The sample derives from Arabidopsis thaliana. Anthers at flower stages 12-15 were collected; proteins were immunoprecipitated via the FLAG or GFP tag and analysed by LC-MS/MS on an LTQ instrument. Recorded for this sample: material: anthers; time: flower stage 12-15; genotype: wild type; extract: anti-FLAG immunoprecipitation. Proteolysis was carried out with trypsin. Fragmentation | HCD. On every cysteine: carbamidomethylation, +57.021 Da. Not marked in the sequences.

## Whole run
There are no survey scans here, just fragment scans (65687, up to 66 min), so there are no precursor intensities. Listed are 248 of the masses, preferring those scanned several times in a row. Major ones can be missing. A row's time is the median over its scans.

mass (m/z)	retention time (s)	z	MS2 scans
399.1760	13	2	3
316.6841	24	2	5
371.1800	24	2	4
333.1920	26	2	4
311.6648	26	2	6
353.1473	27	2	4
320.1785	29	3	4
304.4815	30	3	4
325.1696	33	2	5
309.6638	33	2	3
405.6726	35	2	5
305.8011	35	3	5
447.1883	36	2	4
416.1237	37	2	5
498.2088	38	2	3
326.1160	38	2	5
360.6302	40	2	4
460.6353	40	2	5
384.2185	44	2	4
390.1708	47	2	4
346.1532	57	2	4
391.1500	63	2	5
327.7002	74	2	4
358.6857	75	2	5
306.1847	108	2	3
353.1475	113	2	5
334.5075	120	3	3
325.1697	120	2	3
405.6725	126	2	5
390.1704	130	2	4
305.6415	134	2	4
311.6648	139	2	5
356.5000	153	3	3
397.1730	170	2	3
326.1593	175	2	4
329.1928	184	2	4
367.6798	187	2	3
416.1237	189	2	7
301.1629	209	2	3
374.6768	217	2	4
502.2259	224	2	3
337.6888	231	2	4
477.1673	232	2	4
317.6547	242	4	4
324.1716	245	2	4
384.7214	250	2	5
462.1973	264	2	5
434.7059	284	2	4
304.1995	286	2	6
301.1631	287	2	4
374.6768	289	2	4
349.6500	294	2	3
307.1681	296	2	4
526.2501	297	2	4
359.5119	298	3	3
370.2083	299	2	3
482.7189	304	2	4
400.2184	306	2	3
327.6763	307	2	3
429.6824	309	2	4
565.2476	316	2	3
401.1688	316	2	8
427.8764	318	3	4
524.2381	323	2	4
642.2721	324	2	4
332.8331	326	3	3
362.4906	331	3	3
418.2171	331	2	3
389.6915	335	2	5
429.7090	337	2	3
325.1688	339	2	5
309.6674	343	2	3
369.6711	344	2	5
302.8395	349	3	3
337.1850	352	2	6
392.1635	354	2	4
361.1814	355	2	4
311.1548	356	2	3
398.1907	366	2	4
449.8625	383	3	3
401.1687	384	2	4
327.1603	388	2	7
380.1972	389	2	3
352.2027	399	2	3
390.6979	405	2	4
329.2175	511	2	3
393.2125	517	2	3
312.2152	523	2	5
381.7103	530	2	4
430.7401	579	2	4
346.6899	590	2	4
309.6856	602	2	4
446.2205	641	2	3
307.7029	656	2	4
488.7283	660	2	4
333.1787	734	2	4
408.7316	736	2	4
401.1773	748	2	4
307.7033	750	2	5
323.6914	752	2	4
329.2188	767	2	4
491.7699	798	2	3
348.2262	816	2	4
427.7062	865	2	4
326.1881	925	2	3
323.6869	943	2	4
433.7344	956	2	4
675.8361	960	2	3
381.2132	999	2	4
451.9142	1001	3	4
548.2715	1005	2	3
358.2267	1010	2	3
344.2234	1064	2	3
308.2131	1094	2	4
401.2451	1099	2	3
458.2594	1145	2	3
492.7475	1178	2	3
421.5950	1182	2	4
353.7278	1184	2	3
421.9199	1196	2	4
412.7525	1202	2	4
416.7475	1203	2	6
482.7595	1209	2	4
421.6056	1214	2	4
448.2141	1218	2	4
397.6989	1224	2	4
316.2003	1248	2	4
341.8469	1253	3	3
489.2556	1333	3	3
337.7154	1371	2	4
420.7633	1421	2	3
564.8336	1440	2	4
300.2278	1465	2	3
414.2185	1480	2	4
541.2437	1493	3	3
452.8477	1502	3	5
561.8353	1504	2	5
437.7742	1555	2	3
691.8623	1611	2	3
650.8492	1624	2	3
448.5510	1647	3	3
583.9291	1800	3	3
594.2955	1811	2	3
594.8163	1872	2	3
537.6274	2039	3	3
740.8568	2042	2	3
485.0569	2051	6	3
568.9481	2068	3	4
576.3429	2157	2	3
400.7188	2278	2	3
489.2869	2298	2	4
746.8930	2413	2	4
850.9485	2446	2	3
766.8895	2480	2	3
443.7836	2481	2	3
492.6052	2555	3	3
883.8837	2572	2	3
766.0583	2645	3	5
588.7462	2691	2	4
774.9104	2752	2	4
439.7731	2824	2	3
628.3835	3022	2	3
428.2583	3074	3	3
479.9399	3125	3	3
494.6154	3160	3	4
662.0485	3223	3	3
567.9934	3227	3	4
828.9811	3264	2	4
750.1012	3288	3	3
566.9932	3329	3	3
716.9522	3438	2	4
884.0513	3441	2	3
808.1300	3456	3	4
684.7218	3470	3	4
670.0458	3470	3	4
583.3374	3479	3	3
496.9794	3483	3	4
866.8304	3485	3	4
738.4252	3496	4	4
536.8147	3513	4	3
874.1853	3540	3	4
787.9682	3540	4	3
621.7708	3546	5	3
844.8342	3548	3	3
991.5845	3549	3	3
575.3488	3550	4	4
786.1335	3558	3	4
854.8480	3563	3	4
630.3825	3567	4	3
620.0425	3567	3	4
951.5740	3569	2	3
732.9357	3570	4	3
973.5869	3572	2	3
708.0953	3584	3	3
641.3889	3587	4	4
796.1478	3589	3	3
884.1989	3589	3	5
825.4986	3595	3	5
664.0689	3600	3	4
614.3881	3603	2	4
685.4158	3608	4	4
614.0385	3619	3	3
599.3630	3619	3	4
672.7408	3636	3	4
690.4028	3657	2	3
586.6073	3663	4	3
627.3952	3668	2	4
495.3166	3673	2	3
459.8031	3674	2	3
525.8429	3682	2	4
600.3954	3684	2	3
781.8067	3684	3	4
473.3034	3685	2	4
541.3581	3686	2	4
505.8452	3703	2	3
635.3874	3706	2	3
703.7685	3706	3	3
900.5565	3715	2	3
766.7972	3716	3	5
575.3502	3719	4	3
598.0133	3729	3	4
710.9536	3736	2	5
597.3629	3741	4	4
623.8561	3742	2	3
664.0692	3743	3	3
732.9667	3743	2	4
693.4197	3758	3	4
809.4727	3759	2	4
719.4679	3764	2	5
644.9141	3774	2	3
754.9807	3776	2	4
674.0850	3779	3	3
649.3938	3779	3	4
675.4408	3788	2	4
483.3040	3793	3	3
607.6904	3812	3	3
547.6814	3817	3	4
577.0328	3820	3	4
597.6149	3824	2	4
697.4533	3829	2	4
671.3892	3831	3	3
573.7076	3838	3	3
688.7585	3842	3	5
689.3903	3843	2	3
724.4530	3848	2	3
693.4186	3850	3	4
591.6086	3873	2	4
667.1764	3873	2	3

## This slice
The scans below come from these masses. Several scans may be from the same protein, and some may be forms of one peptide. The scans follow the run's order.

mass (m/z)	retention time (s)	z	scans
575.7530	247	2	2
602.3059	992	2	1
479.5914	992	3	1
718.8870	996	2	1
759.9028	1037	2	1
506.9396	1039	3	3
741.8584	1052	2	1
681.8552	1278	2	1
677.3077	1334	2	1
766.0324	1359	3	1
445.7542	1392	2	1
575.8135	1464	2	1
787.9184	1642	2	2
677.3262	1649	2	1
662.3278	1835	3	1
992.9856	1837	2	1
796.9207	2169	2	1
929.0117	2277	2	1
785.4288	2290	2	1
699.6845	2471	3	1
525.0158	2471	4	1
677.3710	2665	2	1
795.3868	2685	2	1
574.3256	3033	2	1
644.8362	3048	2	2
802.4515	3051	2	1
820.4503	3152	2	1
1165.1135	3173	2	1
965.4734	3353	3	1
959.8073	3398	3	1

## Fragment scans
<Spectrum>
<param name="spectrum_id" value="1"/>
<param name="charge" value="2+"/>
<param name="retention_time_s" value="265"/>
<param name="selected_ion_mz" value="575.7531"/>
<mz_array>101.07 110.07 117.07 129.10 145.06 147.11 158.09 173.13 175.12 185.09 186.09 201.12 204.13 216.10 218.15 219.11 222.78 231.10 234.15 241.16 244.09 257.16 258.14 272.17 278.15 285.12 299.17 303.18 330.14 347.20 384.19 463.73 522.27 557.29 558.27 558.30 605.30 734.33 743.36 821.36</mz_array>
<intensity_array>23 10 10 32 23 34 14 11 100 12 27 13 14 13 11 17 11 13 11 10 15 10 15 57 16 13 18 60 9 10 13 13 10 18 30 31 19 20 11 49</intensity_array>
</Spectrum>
Labelled peaks: {"175.12": "y1", "347.20": "y3", "605.30": "y5", "734.33": "y6", "821.36": "y7", "145.06": "b2", "330.14": "b4", "158.09": "y1-NH3", "117.07": "a2", "101.07": "Q immonium"}
Putative peptide: SGGQSEEEATR [0.99]

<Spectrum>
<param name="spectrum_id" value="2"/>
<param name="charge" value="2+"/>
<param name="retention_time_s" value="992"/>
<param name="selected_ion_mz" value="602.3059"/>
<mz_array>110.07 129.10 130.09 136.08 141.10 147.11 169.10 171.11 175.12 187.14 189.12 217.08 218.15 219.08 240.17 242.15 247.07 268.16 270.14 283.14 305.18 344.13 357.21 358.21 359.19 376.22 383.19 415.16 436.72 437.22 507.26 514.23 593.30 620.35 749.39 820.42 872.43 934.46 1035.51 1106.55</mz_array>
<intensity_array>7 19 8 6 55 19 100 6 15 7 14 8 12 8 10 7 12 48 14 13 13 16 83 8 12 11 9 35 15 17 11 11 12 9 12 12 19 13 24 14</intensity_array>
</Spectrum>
Labelled peaks: {"147.11": "y1", "218.15": "y2", "305.18": "y3", "376.22": "y4", "507.26": "y5", "620.35": "y6", "749.39": "y7", "820.42": "y8", "934.46": "y9", "1035.51": "y10", "1106.55": "y11", "169.10": "b2", "270.14": "b3", "129.10": "y1-H2O", "130.09": "y1-NH3", "358.21": "y4-H2O", "359.19": "y4-NH3", "141.10": "a2", "242.15": "a3", "593.30": "precursor-H2O++"}
Putative peptide: PATNAELMASAK [0.99]

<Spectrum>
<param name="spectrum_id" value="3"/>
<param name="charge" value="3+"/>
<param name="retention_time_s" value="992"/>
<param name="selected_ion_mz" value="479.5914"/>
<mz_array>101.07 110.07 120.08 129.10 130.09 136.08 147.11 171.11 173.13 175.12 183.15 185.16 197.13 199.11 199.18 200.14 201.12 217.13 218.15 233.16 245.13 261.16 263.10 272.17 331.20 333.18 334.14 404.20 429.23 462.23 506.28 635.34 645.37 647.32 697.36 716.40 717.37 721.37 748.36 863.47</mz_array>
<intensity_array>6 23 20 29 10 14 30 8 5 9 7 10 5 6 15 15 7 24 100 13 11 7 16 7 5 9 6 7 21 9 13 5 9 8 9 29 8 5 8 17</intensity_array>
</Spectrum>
Labelled peaks: {"175.12": "y1", "272.17": "y2", "506.28": "y4", "721.37": "y6", "404.20": "y10+++", "716.40": "b6", "199.18": "a2", "101.07": "Q immonium", "110.07": "H immonium", "136.08": "Y immonium"}
Putative peptide: LIPTYQSQPHPR [0.90]

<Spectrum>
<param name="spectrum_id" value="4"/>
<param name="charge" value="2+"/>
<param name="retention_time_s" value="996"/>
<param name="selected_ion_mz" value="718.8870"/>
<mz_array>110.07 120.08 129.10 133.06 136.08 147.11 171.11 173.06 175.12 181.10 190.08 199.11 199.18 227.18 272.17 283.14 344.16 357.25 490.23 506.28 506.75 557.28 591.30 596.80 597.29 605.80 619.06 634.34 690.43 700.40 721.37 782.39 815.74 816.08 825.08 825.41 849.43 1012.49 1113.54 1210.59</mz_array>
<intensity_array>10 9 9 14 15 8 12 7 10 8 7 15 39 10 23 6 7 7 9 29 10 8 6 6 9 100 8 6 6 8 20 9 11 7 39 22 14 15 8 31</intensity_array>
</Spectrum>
The same neutral mass as scan 3, in a different charge state and at about the same time. The peaks in common include that scan's y1, y2, y4 and y6.
Labelled peaks: {"175.12": "y1", "272.17": "y2", "506.28": "y4", "634.34": "y5", "721.37": "y6", "849.43": "y7", "1012.49": "y8", "506.75": "y8++", "1113.54": "y9", "557.28": "y9++", "1210.59": "y10", "605.80": "y10++", "227.18": "b2", "596.80": "y10-H2O++", "597.29": "y10-NH3++", "199.18": "a2", "171.11": "internal PT-CO", "181.10": "internal PT-H2O", "199.11": "internal PT", "490.23": "internal PTYQ", "110.07": "H immonium", "136.08": "Y immonium"}
Putative peptide: LIPTYQSQPHPR [0.99]

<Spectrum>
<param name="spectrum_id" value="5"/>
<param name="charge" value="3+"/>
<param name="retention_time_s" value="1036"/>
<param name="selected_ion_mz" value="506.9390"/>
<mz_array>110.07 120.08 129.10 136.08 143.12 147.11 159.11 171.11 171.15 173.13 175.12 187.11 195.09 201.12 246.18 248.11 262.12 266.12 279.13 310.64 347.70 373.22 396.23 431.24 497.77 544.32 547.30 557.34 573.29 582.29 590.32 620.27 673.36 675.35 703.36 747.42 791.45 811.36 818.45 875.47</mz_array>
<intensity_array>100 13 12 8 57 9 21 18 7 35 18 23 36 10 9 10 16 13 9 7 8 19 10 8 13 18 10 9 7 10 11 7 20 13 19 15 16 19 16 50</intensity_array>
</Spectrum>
Labelled peaks: {"175.12": "y1", "431.24": "y3", "544.32": "y4", "673.36": "y5", "590.32": "y9++", "703.36": "y11++", "110.07": "H immonium"}
Putative peptide: LPEHQQIELQQR [0.99]
Probable second peptide in the scan: HGASIAIMGR, charge 2, m/z 506.77; its peaks: b2 195.09, b3 266.12, y5 547.30, y7 747.42, y8 818.45, y9 875.47

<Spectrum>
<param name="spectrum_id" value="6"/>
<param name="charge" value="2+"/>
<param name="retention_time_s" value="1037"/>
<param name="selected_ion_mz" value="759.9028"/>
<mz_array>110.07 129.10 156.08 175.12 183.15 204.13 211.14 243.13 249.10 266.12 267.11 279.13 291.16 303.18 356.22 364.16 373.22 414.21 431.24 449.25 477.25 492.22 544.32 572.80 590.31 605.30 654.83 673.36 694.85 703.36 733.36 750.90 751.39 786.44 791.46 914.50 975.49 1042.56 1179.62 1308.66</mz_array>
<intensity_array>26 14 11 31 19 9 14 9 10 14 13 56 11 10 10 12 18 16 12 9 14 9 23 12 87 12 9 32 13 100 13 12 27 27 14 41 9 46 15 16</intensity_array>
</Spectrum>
The same neutral mass as scan 5, at another charge and at about the same time. Shared peaks include that scan's y1, y3, y4, y5, y9++ and y11++.
Labelled peaks: {"175.12": "y1", "303.18": "y2", "431.24": "y3", "544.32": "y4", "673.36": "y5", "786.44": "y6", "914.50": "y7", "1042.56": "y8", "1179.62": "y9", "590.31": "y9++", "1308.66": "y10", "654.83": "y10++", "703.36": "y11++", "211.14": "b2", "477.25": "b4", "605.30": "b5", "733.36": "b6", "975.49": "b8", "414.21": "y3-NH3", "694.85": "y11-NH3++", "183.15": "a2", "449.25": "a4", "750.90": "precursor-H2O++", "751.39": "precursor-NH3++", "243.13": "internal IE", "249.10": "internal EH-H2O", "266.12": "internal HQ", "267.11": "internal EH", "364.16": "internal PEH", "492.22": "internal PEHQ", "110.07": "H immonium"}
Putative peptide: LPEHQQIELQQR [0.99]

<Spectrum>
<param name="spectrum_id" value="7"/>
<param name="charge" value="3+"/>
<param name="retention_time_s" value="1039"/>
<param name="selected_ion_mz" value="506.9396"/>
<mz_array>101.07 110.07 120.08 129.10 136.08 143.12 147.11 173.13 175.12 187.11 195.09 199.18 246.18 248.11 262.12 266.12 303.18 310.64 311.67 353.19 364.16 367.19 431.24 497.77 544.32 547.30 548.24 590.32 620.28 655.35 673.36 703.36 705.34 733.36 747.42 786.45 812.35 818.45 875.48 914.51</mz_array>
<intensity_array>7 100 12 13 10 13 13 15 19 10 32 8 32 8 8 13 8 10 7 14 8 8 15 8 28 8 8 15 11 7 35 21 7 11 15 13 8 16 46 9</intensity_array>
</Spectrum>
Same precursor as scan 5 and at about the same time. The peaks in common include scan 5's y1, y3, y4, y5, y9++ and y11++.
Labelled peaks: {"175.12": "y1", "303.18": "y2", "431.24": "y3", "544.32": "y4", "673.36": "y5", "786.45": "y6", "914.51": "y7", "590.32": "y9++", "703.36": "y11++", "733.36": "b6", "367.19": "b6++", "655.35": "y5-H2O", "364.16": "internal PEH", "620.28": "internal PEHQQ", "101.07": "Q immonium", "110.07": "H immonium"}
Putative peptide: LPEHQQIELQQR [0.99]
Probable second peptide in the scan: HGASIAIMGR, charge 2, m/z 506.77; its peaks: b2 195.09, b3 266.12, y5 547.30, y7 747.42, y8 818.45, y9 875.48

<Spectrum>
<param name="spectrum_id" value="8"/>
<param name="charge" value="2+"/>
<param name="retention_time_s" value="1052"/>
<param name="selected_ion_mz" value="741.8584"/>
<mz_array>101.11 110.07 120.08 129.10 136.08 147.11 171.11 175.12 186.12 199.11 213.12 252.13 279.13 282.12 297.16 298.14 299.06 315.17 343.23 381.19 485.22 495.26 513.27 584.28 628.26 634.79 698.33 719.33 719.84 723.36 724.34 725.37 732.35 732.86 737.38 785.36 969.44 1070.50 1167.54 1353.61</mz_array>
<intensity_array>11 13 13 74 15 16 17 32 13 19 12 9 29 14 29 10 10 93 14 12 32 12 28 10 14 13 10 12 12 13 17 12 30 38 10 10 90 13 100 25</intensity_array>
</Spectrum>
Labelled peaks: {"175.12": "y1", "698.33": "y6", "785.36": "y7", "969.44": "y9", "485.22": "y9++", "1070.50": "y10", "1167.54": "y11", "584.28": "y11++", "1353.61": "y13", "186.12": "b2", "315.17": "b3", "513.27": "b5", "297.16": "b3-H2O", "298.14": "b3-NH3", "495.26": "b5-H2O", "101.11": "a1", "732.35": "precursor-H2O++", "171.11": "internal PT-CO", "199.11": "internal PT", "120.08": "F immonium", "732.86": "precursor-H2O++ isotope"}
Putative peptide: KGEPTPSSSASMFR at M+1 [0.99]

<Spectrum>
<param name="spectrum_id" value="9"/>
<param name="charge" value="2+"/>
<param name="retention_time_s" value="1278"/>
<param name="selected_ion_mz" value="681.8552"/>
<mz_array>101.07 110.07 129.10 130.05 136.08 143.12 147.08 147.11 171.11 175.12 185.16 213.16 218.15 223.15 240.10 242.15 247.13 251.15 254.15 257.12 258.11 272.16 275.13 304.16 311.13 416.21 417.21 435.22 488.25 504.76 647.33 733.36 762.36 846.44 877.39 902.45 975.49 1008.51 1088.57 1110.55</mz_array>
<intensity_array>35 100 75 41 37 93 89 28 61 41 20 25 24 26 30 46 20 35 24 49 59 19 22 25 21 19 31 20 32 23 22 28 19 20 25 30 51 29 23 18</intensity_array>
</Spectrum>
Against scan 6, the neutral mass is about 156.10 Da lighter. Recurring here: that scan's b6 and b8. Shifted by that mass: scan 6's y2 to 147.08 (y1 here), y3 to 275.13 (y2 here).
Labelled peaks: {"147.08": "y1", "275.13": "y2", "733.36": "b6", "846.44": "b7", "975.49": "b8", "488.25": "b8++", "1088.57": "b9", "130.05": "y1-NH3", "257.12": "y2-H2O", "258.11": "y2-NH3", "101.07": "Q immonium", "110.07": "H immonium"}
Putative peptide: LPEHQQIELQQ [0.99]

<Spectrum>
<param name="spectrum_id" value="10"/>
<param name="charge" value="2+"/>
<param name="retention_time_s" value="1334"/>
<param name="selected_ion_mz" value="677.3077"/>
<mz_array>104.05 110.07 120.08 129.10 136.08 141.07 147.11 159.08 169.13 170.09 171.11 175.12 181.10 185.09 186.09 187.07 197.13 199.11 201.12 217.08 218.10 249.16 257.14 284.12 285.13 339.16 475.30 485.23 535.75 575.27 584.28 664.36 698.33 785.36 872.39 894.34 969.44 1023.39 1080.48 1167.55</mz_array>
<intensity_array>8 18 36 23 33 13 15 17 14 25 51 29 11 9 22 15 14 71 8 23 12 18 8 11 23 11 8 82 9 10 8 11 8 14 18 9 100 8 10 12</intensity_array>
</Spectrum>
Labelled peaks: {"175.12": "y1", "698.33": "y6", "785.36": "y7", "872.39": "y8", "969.44": "y9", "485.23": "y9++", "535.75": "y10++", "1167.55": "y11", "584.28": "y11++", "187.07": "b2", "284.12": "b3", "575.27": "y11-H2O++", "159.08": "a2", "171.11": "internal PT-CO", "181.10": "internal PT-H2O", "185.09": "internal PS", "199.11": "internal PT", "104.05": "M immonium", "120.08": "F immonium"}
Putative peptide: GEPTPSSSASMFR [0.99]

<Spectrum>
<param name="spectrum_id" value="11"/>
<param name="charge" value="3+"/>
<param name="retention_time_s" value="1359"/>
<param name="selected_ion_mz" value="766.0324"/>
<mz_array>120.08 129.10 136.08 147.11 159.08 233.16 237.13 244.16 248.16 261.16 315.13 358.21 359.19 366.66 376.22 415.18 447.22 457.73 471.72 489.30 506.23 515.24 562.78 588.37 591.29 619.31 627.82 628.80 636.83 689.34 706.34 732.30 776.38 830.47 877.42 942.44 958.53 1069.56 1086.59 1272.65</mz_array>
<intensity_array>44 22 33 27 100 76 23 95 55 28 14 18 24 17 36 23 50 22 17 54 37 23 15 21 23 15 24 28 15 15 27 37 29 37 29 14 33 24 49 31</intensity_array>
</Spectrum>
Labelled peaks: {"147.11": "y1", "244.16": "y2", "359.19": "y3", "689.34": "y7", "776.38": "y8", "877.42": "y9", "237.13": "b2", "732.30": "b6", "366.66": "b6++", "415.18": "b7++", "942.44": "b8", "471.72": "b8++", "515.24": "b9++", "628.80": "b11++", "129.10": "y1-H2O", "506.23": "b9-H2O++", "562.78": "b10-H2O++", "136.08": "Y immonium"}
Putative peptide: VHNEHDPISLNYTSGTTADPK [0.99]

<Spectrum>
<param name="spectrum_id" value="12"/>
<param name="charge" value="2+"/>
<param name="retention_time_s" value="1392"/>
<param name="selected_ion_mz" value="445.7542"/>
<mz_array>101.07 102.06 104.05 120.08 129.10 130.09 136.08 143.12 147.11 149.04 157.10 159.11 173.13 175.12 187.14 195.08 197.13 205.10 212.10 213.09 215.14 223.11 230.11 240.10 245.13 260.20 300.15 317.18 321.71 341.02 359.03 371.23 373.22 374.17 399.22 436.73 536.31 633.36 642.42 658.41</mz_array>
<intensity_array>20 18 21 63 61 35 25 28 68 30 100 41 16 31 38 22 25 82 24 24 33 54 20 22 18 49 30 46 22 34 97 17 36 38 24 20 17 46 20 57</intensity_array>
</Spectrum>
Labelled peaks: {"147.11": "y1", "260.20": "y2", "658.41": "y6", "129.10": "y1-H2O", "130.09": "y1-NH3", "205.10": "a2", "300.15": "internal GEI", "399.22": "internal GEIV", "102.06": "E immonium", "104.05": "M immonium"}
Putative peptide: TMGEIVIK [0.55] / TMGEIVLK [0.15]
Mass alone cannot separate the I and L versions.

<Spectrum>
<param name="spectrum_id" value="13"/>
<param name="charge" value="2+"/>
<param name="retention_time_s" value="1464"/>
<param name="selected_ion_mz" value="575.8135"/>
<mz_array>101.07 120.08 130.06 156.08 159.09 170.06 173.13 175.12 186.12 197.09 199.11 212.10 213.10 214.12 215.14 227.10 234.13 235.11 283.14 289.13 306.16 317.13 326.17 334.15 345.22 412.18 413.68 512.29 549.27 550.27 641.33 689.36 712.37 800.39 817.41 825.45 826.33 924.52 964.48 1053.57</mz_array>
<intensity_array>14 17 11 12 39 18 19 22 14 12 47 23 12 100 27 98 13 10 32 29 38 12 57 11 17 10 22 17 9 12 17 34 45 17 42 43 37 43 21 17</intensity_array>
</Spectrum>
Labelled peaks: {"175.12": "y1", "512.29": "y4", "641.33": "y5", "712.37": "y6", "825.45": "y7", "924.52": "y8", "1053.57": "y9", "227.10": "b2", "326.17": "b3", "199.11": "a2"}
Putative peptide: PEVIAEHTVR [0.99]

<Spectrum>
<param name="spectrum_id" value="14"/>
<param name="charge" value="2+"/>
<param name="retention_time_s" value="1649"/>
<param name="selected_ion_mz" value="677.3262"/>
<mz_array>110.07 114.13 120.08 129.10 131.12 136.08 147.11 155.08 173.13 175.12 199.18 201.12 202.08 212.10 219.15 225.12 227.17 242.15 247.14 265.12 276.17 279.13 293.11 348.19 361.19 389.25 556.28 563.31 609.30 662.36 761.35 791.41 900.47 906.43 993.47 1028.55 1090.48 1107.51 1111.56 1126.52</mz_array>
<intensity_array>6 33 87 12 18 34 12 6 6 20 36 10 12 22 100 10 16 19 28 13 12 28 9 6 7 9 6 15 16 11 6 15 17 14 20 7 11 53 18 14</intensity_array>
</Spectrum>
Labelled peaks: {"175.12": "y1", "276.17": "y2", "389.25": "y3", "662.36": "y5", "791.41": "y6", "906.43": "y7", "993.47": "y8", "1107.51": "y9", "247.14": "b2", "361.19": "b3", "1090.48": "y9-NH3", "219.15": "a2", "199.18": "internal LL-CO", "202.08": "internal NS", "227.17": "internal LL", "120.08": "F immonium"}
Putative peptide: FVNSDECLLTR [0.99]

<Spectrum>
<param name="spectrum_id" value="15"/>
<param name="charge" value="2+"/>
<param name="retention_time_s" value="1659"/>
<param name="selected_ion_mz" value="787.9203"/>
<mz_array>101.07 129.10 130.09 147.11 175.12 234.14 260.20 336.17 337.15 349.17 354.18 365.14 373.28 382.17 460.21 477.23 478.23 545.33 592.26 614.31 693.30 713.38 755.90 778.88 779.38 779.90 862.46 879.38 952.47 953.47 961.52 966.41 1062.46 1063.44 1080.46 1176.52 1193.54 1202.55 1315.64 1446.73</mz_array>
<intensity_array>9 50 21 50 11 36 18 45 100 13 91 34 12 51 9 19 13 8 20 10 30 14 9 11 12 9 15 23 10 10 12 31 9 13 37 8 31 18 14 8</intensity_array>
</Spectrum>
Labelled peaks: {"147.11": "y1", "260.20": "y2", "373.28": "y3", "545.33": "y5", "862.46": "y8", "961.52": "y9", "1446.73": "y14", "614.31": "b6", "713.38": "b7", "1202.55": "b12", "1315.64": "b13", "129.10": "y1-H2O", "130.09": "y1-NH3"}
Putative peptide: KGEEGLVTSEGDLIK [0.99]

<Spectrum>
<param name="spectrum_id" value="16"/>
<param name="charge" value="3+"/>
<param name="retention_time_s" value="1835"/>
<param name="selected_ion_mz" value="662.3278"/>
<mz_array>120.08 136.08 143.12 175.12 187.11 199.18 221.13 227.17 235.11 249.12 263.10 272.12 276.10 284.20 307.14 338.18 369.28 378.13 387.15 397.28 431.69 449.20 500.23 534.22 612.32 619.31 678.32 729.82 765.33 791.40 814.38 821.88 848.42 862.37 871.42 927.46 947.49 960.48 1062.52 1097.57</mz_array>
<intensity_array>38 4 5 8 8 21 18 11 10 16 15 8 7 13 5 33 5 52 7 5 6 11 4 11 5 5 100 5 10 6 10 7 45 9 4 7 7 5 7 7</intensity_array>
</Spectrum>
Labelled peaks: {"175.12": "y1", "862.37": "y7", "431.69": "y7++", "227.17": "b2", "199.18": "a2"}
Putative peptide: LLSEPAPGISASPSEENMR [0.60]

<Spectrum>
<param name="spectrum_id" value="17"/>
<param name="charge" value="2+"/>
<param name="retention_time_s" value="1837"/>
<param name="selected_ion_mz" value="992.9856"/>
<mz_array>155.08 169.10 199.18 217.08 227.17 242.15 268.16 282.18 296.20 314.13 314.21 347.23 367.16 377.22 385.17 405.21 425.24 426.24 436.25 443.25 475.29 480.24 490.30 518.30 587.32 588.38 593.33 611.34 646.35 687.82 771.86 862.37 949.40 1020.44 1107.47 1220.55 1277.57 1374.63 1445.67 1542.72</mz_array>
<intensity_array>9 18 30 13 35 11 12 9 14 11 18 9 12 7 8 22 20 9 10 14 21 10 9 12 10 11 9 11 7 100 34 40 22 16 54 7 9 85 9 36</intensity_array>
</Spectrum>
Labelled peaks: {"862.37": "y7", "949.40": "y8", "1020.44": "y9", "1107.47": "y10", "1220.55": "y11", "1277.57": "y12", "1374.63": "y13", "687.82": "y13++", "1445.67": "y14", "1542.72": "y15", "771.86": "y15++", "227.17": "b2", "314.21": "b3", "443.25": "b4", "611.34": "b6", "296.20": "b3-H2O", "425.24": "b4-H2O", "593.33": "b6-H2O", "199.18": "a2", "155.08": "internal PG", "169.10": "internal PA", "217.08": "internal SE", "268.16": "internal PGI", "314.13": "internal SEP", "385.17": "internal SEPA", "426.24": "internal PGISA", "436.25": "internal PAPGI"}
Putative peptide: LLSEPAPGISASPSEENMR [0.99]

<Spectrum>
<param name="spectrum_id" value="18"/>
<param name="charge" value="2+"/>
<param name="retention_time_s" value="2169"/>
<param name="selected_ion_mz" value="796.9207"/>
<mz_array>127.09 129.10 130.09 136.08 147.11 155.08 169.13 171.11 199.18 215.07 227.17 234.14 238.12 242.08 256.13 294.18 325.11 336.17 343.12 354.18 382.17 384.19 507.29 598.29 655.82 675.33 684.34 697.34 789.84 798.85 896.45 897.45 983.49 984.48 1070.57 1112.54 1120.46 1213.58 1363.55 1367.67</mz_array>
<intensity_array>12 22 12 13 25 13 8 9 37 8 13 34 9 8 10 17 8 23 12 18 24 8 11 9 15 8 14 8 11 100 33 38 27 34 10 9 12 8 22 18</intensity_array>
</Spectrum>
Labelled peaks: {"147.11": "y1", "294.18": "y2", "507.29": "y5", "896.45": "y8", "983.49": "y9", "227.17": "b2", "129.10": "y1-H2O", "130.09": "y1-NH3", "675.33": "y13-NH3++", "199.18": "a2", "238.12": "internal GPT-H2O", "256.13": "internal GPT", "384.19": "internal GPTQ", "136.08": "Y immonium", "984.48": "y9 isotope"}
Putative peptide: ILGPTQSPYEGGVFK [0.90]

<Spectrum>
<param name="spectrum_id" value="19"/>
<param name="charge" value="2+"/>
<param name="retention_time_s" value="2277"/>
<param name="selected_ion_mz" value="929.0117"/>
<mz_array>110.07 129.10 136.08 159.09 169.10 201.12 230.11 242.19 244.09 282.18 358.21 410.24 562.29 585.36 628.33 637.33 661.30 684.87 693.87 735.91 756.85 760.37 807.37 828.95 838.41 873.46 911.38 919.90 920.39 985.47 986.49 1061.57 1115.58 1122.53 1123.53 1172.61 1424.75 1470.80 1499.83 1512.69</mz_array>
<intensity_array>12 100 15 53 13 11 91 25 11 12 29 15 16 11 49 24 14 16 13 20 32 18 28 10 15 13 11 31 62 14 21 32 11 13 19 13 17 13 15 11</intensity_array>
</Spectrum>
Labelled peaks: {"230.11": "y2", "358.21": "y3", "661.30": "b6", "760.37": "b7", "873.46": "b8", "1115.58": "b10", "1172.61": "b11", "637.33": "b12++", "693.87": "b13++", "1499.83": "b14", "628.33": "b12-H2O++", "684.87": "b13-H2O++", "110.07": "H immonium"}
Putative peptide: ALSDHHVLLEGTLLKPN [0.99]

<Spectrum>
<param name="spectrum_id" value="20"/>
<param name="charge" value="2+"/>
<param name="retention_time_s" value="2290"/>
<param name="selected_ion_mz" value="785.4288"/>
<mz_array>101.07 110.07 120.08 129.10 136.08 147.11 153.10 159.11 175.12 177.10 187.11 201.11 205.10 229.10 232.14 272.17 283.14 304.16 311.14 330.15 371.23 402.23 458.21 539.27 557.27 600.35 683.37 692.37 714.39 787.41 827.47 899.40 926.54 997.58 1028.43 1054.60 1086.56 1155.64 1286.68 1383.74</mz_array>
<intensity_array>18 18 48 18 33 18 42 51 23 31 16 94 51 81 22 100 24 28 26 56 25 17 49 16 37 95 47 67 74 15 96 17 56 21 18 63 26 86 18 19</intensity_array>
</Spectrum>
Labelled peaks: {"175.12": "y1", "600.35": "y5", "714.39": "y6", "827.47": "y7", "926.54": "y8", "997.58": "y9", "1054.60": "y10", "1155.64": "y11", "1286.68": "y12", "1383.74": "y13", "692.37": "y13++", "187.11": "b2", "683.37": "y13-H2O++", "159.11": "a2", "201.11": "internal PM-CO", "229.10": "internal PM", "330.15": "internal PMT", "458.21": "internal PMTGA", "557.27": "internal PMTGAV"}
Putative peptide: SVPMTGAVLNPINTR [0.99]

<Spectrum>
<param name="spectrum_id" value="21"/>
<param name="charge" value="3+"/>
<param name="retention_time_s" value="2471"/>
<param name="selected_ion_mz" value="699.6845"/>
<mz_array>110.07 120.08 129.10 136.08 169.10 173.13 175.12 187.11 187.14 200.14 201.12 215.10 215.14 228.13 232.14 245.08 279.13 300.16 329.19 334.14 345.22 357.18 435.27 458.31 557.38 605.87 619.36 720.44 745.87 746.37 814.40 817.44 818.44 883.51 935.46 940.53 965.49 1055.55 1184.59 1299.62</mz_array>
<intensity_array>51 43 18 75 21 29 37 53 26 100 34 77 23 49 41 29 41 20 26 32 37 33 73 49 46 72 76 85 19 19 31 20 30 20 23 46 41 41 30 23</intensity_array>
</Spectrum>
Labelled peaks: {"175.12": "y1", "619.36": "y5", "965.49": "y8", "745.87": "y13++", "814.40": "y14++", "935.46": "y16++", "228.13": "b2", "357.18": "b3", "200.14": "a2", "110.07": "H immonium", "120.08": "F immonium", "746.37": "y13++ isotope"}
Putative peptide: NIELHGVTHMSCVPTVFR [0.90]
Probable second peptide in the scan: VDEDGYYVILGR, charge 2, m/z 699.85; its peaks: b2 215.10, y2 232.14, y3 345.22, y4 458.31, y5 557.38, y6 720.44, y8 940.53, y9 1055.55, y10 1184.59, y11 1299.62

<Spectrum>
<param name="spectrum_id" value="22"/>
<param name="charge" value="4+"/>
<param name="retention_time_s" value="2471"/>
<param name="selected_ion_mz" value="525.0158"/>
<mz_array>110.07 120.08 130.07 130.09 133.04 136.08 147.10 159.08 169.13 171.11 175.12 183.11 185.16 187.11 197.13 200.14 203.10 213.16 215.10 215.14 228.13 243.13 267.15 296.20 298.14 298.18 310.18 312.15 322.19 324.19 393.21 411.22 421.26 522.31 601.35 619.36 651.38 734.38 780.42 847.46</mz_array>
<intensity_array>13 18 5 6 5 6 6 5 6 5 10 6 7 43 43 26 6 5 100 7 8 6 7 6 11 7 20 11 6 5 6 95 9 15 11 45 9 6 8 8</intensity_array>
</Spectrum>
The same neutral mass as scan 21, at another charge and at about the same time. Recurring here: scan 21's b2, y1 and y5.
Labelled peaks: {"175.12": "y1", "322.19": "y2", "421.26": "y3", "522.31": "y4", "619.36": "y5", "310.18": "y5++", "228.13": "b2", "601.35": "y5-H2O", "200.14": "a2", "298.18": "internal VPT", "110.07": "H immonium", "120.08": "F immonium", "133.04": "C(cam) immonium"}
Putative peptide: NIELHGVTHMSCVPTVFR [0.90]

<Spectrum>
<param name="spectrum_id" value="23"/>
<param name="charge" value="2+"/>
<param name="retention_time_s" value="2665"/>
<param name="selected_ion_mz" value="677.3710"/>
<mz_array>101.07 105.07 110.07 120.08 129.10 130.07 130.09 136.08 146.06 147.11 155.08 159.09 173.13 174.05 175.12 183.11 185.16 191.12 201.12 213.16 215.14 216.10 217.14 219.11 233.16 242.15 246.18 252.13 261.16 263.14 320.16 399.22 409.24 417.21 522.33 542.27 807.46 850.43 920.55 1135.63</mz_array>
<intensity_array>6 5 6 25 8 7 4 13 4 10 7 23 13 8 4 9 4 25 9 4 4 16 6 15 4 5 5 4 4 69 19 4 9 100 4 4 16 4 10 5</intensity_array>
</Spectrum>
Labelled peaks: {"147.11": "y1", "246.18": "y2", "409.24": "y3", "522.33": "y4", "807.46": "y7", "920.55": "y8", "1135.63": "y10", "219.11": "b2", "129.10": "y1-H2O", "130.09": "y1-NH3", "191.12": "a2", "399.22": "internal LGEV", "101.07": "Q immonium", "120.08": "F immonium", "136.08": "Y immonium"}
Putative peptide: AFSQLGEVIYVK [0.99]

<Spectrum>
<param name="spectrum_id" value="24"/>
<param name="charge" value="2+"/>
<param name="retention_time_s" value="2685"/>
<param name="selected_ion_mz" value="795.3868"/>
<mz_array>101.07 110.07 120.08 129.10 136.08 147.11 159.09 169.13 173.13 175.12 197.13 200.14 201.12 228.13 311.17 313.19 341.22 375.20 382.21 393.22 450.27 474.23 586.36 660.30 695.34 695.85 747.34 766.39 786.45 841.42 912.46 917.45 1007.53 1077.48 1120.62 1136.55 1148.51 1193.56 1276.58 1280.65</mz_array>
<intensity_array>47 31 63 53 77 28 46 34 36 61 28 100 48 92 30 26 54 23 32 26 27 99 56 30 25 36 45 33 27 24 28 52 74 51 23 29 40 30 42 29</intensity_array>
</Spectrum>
Labelled peaks: {"175.12": "y1", "474.23": "y4", "747.34": "y6", "917.45": "y8", "1077.48": "y9", "1148.51": "y10", "1276.58": "y12", "695.34": "y13++", "201.12": "b2", "912.46": "b10-H2O", "173.13": "a2", "313.19": "internal IGAA", "159.09": "W immonium"}
Putative peptide: LSIGAACGLSWPSDR [0.99]

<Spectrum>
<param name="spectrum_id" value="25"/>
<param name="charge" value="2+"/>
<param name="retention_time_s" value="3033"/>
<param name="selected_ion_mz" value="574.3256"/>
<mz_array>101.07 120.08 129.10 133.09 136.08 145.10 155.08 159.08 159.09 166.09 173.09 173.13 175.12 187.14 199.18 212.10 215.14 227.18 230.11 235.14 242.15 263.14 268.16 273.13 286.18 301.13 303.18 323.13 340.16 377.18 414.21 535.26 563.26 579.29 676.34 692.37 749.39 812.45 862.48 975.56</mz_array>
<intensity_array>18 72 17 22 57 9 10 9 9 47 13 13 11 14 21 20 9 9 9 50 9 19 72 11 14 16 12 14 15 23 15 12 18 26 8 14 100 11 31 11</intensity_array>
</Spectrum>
Labelled peaks: {"175.12": "y1", "303.18": "y3", "579.29": "y5", "692.37": "y6", "749.39": "y7", "862.48": "y8", "975.56": "y9", "173.09": "b2", "286.18": "b3", "414.21": "y4-H2O", "155.08": "b2-H2O", "268.16": "b3-H2O", "145.10": "a2", "187.14": "internal TL-CO", "199.18": "internal LI-CO", "215.14": "internal TL", "227.18": "internal LI", "120.08": "F immonium"}
Putative peptide: ATLIGLFEAGR [0.99]

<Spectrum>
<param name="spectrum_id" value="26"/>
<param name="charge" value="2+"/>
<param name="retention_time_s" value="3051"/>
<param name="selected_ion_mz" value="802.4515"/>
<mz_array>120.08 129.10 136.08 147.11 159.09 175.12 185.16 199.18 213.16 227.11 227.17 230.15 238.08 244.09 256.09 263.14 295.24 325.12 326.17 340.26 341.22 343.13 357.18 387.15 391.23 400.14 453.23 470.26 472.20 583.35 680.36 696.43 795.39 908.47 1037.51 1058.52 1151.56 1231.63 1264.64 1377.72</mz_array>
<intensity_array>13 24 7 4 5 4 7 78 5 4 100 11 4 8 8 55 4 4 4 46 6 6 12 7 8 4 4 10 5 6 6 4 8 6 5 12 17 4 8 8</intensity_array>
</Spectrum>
Labelled peaks: {"263.14": "y2", "391.23": "y3", "680.36": "y6", "795.39": "y7", "908.47": "y8", "1037.51": "y9", "1151.56": "y10", "1264.64": "y11", "1377.72": "y12", "227.17": "b2", "340.26": "b3", "696.43": "b6", "199.18": "a2", "230.15": "internal TK", "244.09": "internal NE", "341.22": "internal LIN", "357.18": "internal INE", "470.26": "internal LINE", "472.20": "internal NEID", "120.08": "F immonium"}
Putative peptide: IILINEIDSTTKPF [0.99]

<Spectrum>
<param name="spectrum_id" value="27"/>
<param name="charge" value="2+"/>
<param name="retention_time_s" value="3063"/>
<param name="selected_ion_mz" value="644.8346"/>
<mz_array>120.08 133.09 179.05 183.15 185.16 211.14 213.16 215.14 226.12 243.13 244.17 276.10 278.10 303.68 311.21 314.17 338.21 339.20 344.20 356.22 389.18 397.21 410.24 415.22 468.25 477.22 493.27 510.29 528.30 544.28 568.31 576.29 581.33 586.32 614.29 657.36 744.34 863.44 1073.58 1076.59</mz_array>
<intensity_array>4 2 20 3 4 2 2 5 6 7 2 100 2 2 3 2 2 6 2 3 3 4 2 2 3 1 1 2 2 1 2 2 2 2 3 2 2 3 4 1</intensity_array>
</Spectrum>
Labelled peaks: {"179.05": "y1", "276.10": "y2", "389.18": "y3", "614.29": "y6", "243.13": "b2", "356.22": "b3", "338.21": "b3-H2O", "586.32": "b5-H2O", "657.36": "b6-H2O", "215.14": "a2", "183.15": "internal LP-CO", "211.14": "internal LP", "226.12": "internal APG", "339.20": "internal PGAL", "120.08": "F immonium"}
Putative peptide: ELLFTAPGALPC [0.99]

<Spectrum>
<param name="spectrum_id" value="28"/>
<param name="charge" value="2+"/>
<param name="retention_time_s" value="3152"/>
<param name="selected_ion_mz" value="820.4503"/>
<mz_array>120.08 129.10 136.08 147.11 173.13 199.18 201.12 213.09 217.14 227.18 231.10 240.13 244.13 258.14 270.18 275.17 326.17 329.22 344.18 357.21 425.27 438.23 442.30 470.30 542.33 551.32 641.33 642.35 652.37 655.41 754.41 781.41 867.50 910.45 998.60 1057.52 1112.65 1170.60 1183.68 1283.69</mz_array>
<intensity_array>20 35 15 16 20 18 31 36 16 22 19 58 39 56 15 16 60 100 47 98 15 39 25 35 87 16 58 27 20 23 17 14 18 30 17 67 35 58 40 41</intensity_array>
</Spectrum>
Labelled peaks: {"147.11": "y1", "275.17": "y2", "438.23": "y3", "551.32": "y4", "652.37": "y5", "781.41": "y6", "910.45": "y7", "1057.52": "y8", "1170.60": "y9", "1283.69": "y10", "642.35": "y10++", "201.12": "b2", "258.14": "b3", "357.21": "b4", "470.30": "b5", "129.10": "y1-H2O", "240.13": "b3-H2O", "173.13": "a2", "329.22": "a4", "442.30": "a5", "199.18": "internal IL-CO", "213.09": "internal ET-H2O", "227.18": "internal IL", "231.10": "internal ET", "244.13": "internal SGV", "270.18": "internal GVI", "326.17": "internal ETL-H2O", "344.18": "internal ETL", "120.08": "F immonium", "136.08": "Y immonium"}
Putative peptide: LSGVILFEETLYQK [0.99]

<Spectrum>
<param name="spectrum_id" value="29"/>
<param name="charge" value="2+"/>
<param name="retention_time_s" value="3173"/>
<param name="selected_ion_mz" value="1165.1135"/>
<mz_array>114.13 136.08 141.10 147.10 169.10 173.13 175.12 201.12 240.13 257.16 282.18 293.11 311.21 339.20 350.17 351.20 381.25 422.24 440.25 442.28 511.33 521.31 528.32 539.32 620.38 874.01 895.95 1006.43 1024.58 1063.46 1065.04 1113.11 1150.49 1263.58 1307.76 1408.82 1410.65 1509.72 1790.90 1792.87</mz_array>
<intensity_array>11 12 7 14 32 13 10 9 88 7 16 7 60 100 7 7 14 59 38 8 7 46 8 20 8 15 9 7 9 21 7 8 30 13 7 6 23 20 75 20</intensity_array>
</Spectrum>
Labelled peaks: {"175.12": "y1", "1063.46": "y10", "1150.49": "y11", "1263.58": "y12", "1410.65": "y13", "1509.72": "y14", "1790.90": "y17", "895.95": "y17++", "1065.04": "y21++", "201.12": "b2", "440.25": "b5", "539.32": "b6", "351.20": "b4-H2O", "422.24": "b5-H2O", "521.31": "b6-H2O", "173.13": "a2", "511.33": "a6", "141.10": "internal PA-CO", "169.10": "internal PA", "240.13": "internal PAA", "282.18": "internal PAI", "339.20": "internal VPAA", "381.25": "internal VPAI", "528.32": "internal PAIVF"}
Putative peptide: TVPAAVPAIVFLSGGQSEEEATR [0.90]

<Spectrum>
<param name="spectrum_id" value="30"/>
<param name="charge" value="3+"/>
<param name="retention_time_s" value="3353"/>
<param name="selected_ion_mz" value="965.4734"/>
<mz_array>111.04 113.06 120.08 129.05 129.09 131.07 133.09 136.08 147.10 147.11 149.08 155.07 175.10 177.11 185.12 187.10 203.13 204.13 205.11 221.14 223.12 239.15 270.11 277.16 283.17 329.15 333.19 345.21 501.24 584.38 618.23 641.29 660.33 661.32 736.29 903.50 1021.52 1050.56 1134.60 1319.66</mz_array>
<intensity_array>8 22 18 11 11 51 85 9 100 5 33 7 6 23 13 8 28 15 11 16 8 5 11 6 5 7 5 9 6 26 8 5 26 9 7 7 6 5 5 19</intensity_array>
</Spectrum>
Labelled peaks: {"147.11": "y1", "345.21": "y3", "1021.52": "y9", "1134.60": "y10", "136.08": "Y immonium"}
Putative peptide: CGGAVDDDM(+15.99)ANIIVAQLLYLDAVDPTK at M+1 [0.60]

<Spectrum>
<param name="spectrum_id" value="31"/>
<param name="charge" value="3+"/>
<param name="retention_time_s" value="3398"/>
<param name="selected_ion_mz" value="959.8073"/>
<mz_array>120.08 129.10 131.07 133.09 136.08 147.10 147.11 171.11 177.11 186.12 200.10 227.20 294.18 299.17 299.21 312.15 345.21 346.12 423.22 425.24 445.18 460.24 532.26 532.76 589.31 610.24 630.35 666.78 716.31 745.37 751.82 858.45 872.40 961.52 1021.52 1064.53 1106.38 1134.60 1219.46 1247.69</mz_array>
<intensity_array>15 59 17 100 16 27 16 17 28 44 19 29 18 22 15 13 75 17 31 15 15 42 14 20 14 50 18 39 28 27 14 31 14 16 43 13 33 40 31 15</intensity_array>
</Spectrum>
Labelled peaks: {"147.11": "y1", "345.21": "y3", "460.24": "y4", "630.35": "y6", "745.37": "y7", "858.45": "y8", "1021.52": "y9", "1134.60": "y10", "1247.69": "y11", "346.12": "b4", "445.18": "b5", "1106.38": "b11", "1219.46": "b12", "129.10": "y1-H2O", "299.17": "internal ANI", "312.15": "internal VDP", "136.08": "Y immonium"}
Putative peptide: CGGAVDDDMANIIVAQLLYLDAVDPTK [0.99]

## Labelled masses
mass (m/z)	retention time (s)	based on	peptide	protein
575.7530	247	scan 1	SGGQSEEEATR	FBA8 (or a close relative)
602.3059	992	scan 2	PATNAELMASAK	At1g13930 (or a close relative)
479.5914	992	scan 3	LIPTYQSQPHPR	AAE11
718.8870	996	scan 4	LIPTYQSQPHPR	AAE11
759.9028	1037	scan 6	LPEHQQIELQQR	AAE11
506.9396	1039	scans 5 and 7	LPEHQQIELQQR	AAE11
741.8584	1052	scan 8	KGEPTPSSSASMFR at M+1	AAE11
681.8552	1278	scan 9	LPEHQQIELQQ	AAE11
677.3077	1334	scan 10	GEPTPSSSASMFR	AAE11
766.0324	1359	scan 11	VHNEHDPISLNYTSGTTADPK	AAE11
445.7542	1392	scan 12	TMGEIVIK (uncertain)	AAE11, if the peptide is right
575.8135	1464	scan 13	PEVIAEHTVR	FBA8 (or a close relative)
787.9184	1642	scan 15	KGEEGLVTSEGDLIK	AAE11
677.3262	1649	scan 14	FVNSDECLLTR	CSLA2
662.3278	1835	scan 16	LLSEPAPGISASPSEENMR (uncertain)	UBC36, if the peptide is right
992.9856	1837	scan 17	LLSEPAPGISASPSEENMR	UBC36
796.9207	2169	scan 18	ILGPTQSPYEGGVFK	UBC36 (or a close relative)
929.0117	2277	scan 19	ALSDHHVLLEGTLLKPN	FBA8 (or a close relative)
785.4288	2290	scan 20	SVPMTGAVLNPINTR	AAE11
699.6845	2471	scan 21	NIELHGVTHMSCVPTVFR	AAE11
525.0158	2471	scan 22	NIELHGVTHMSCVPTVFR	AAE11
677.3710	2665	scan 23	AFSQLGEVIYVK	RBP47B'
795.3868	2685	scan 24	LSIGAACGLSWPSDR	CSLA2 (or a close relative)
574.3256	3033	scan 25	ATLIGLFEAGR	CSLA2
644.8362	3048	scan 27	ELLFTAPGALPC	FBA8
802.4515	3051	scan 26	IILINEIDSTTKPF	AAE11
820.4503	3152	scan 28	LSGVILFEETLYQK	FBA8 (or a close relative)
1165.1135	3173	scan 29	TVPAAVPAIVFLSGGQSEEEATR	FBA8 (or a close relative)
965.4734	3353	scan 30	CGGAVDDDM(+15.99)ANIIVAQLLYLDAVDPTK at M+1 (uncertain)	CLPP5, if the peptide is right
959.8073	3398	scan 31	CGGAVDDDMANIIVAQLLYLDAVDPTK	CLPP5

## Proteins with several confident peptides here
- Scans 1, 13, 19, 27, 28 and 29: 6 peptides of Fructose-bisphosphate aldolase 8, cytosolic (FBA8, Q9LF98). These scans cover residues 57-82, 211-227, 240-249 and 254-276 of its 358 residues. 5 of the peptides could also come from a close relative.
- Scans 3, 4, 5, 6, 7, 8, 9, 10, 11, 15, 20, 21, 22 and 26: 10 peptides of Butyrate--CoA ligase AAE11, peroxisomal (AAE11, Q9C8D4). These scans cover residues 83-97, 131-156, 168-202, 269-286, 352-363 and 493-507 of its 572 residues. Scan 12 may belong here too.
- Scans 14, 24 and 25: 3 peptides of Glucomannan 4-beta-mannosyltransferase 2 (CSLA2, Q9FNI7). These scans cover residues 114-128, 227-237 and 437-447 of its 534 residues. 1 of the peptides could also come from a close relative.
- Scans 17 and 18: 2 peptides of Ubiquitin-conjugating enzyme E2 36 (UBC36, Q9FZ48). These scans cover residues 17-35 and 41-55 of its 153 residues. 1 of the peptides could also come from a close relative. Scan 16 may belong here too.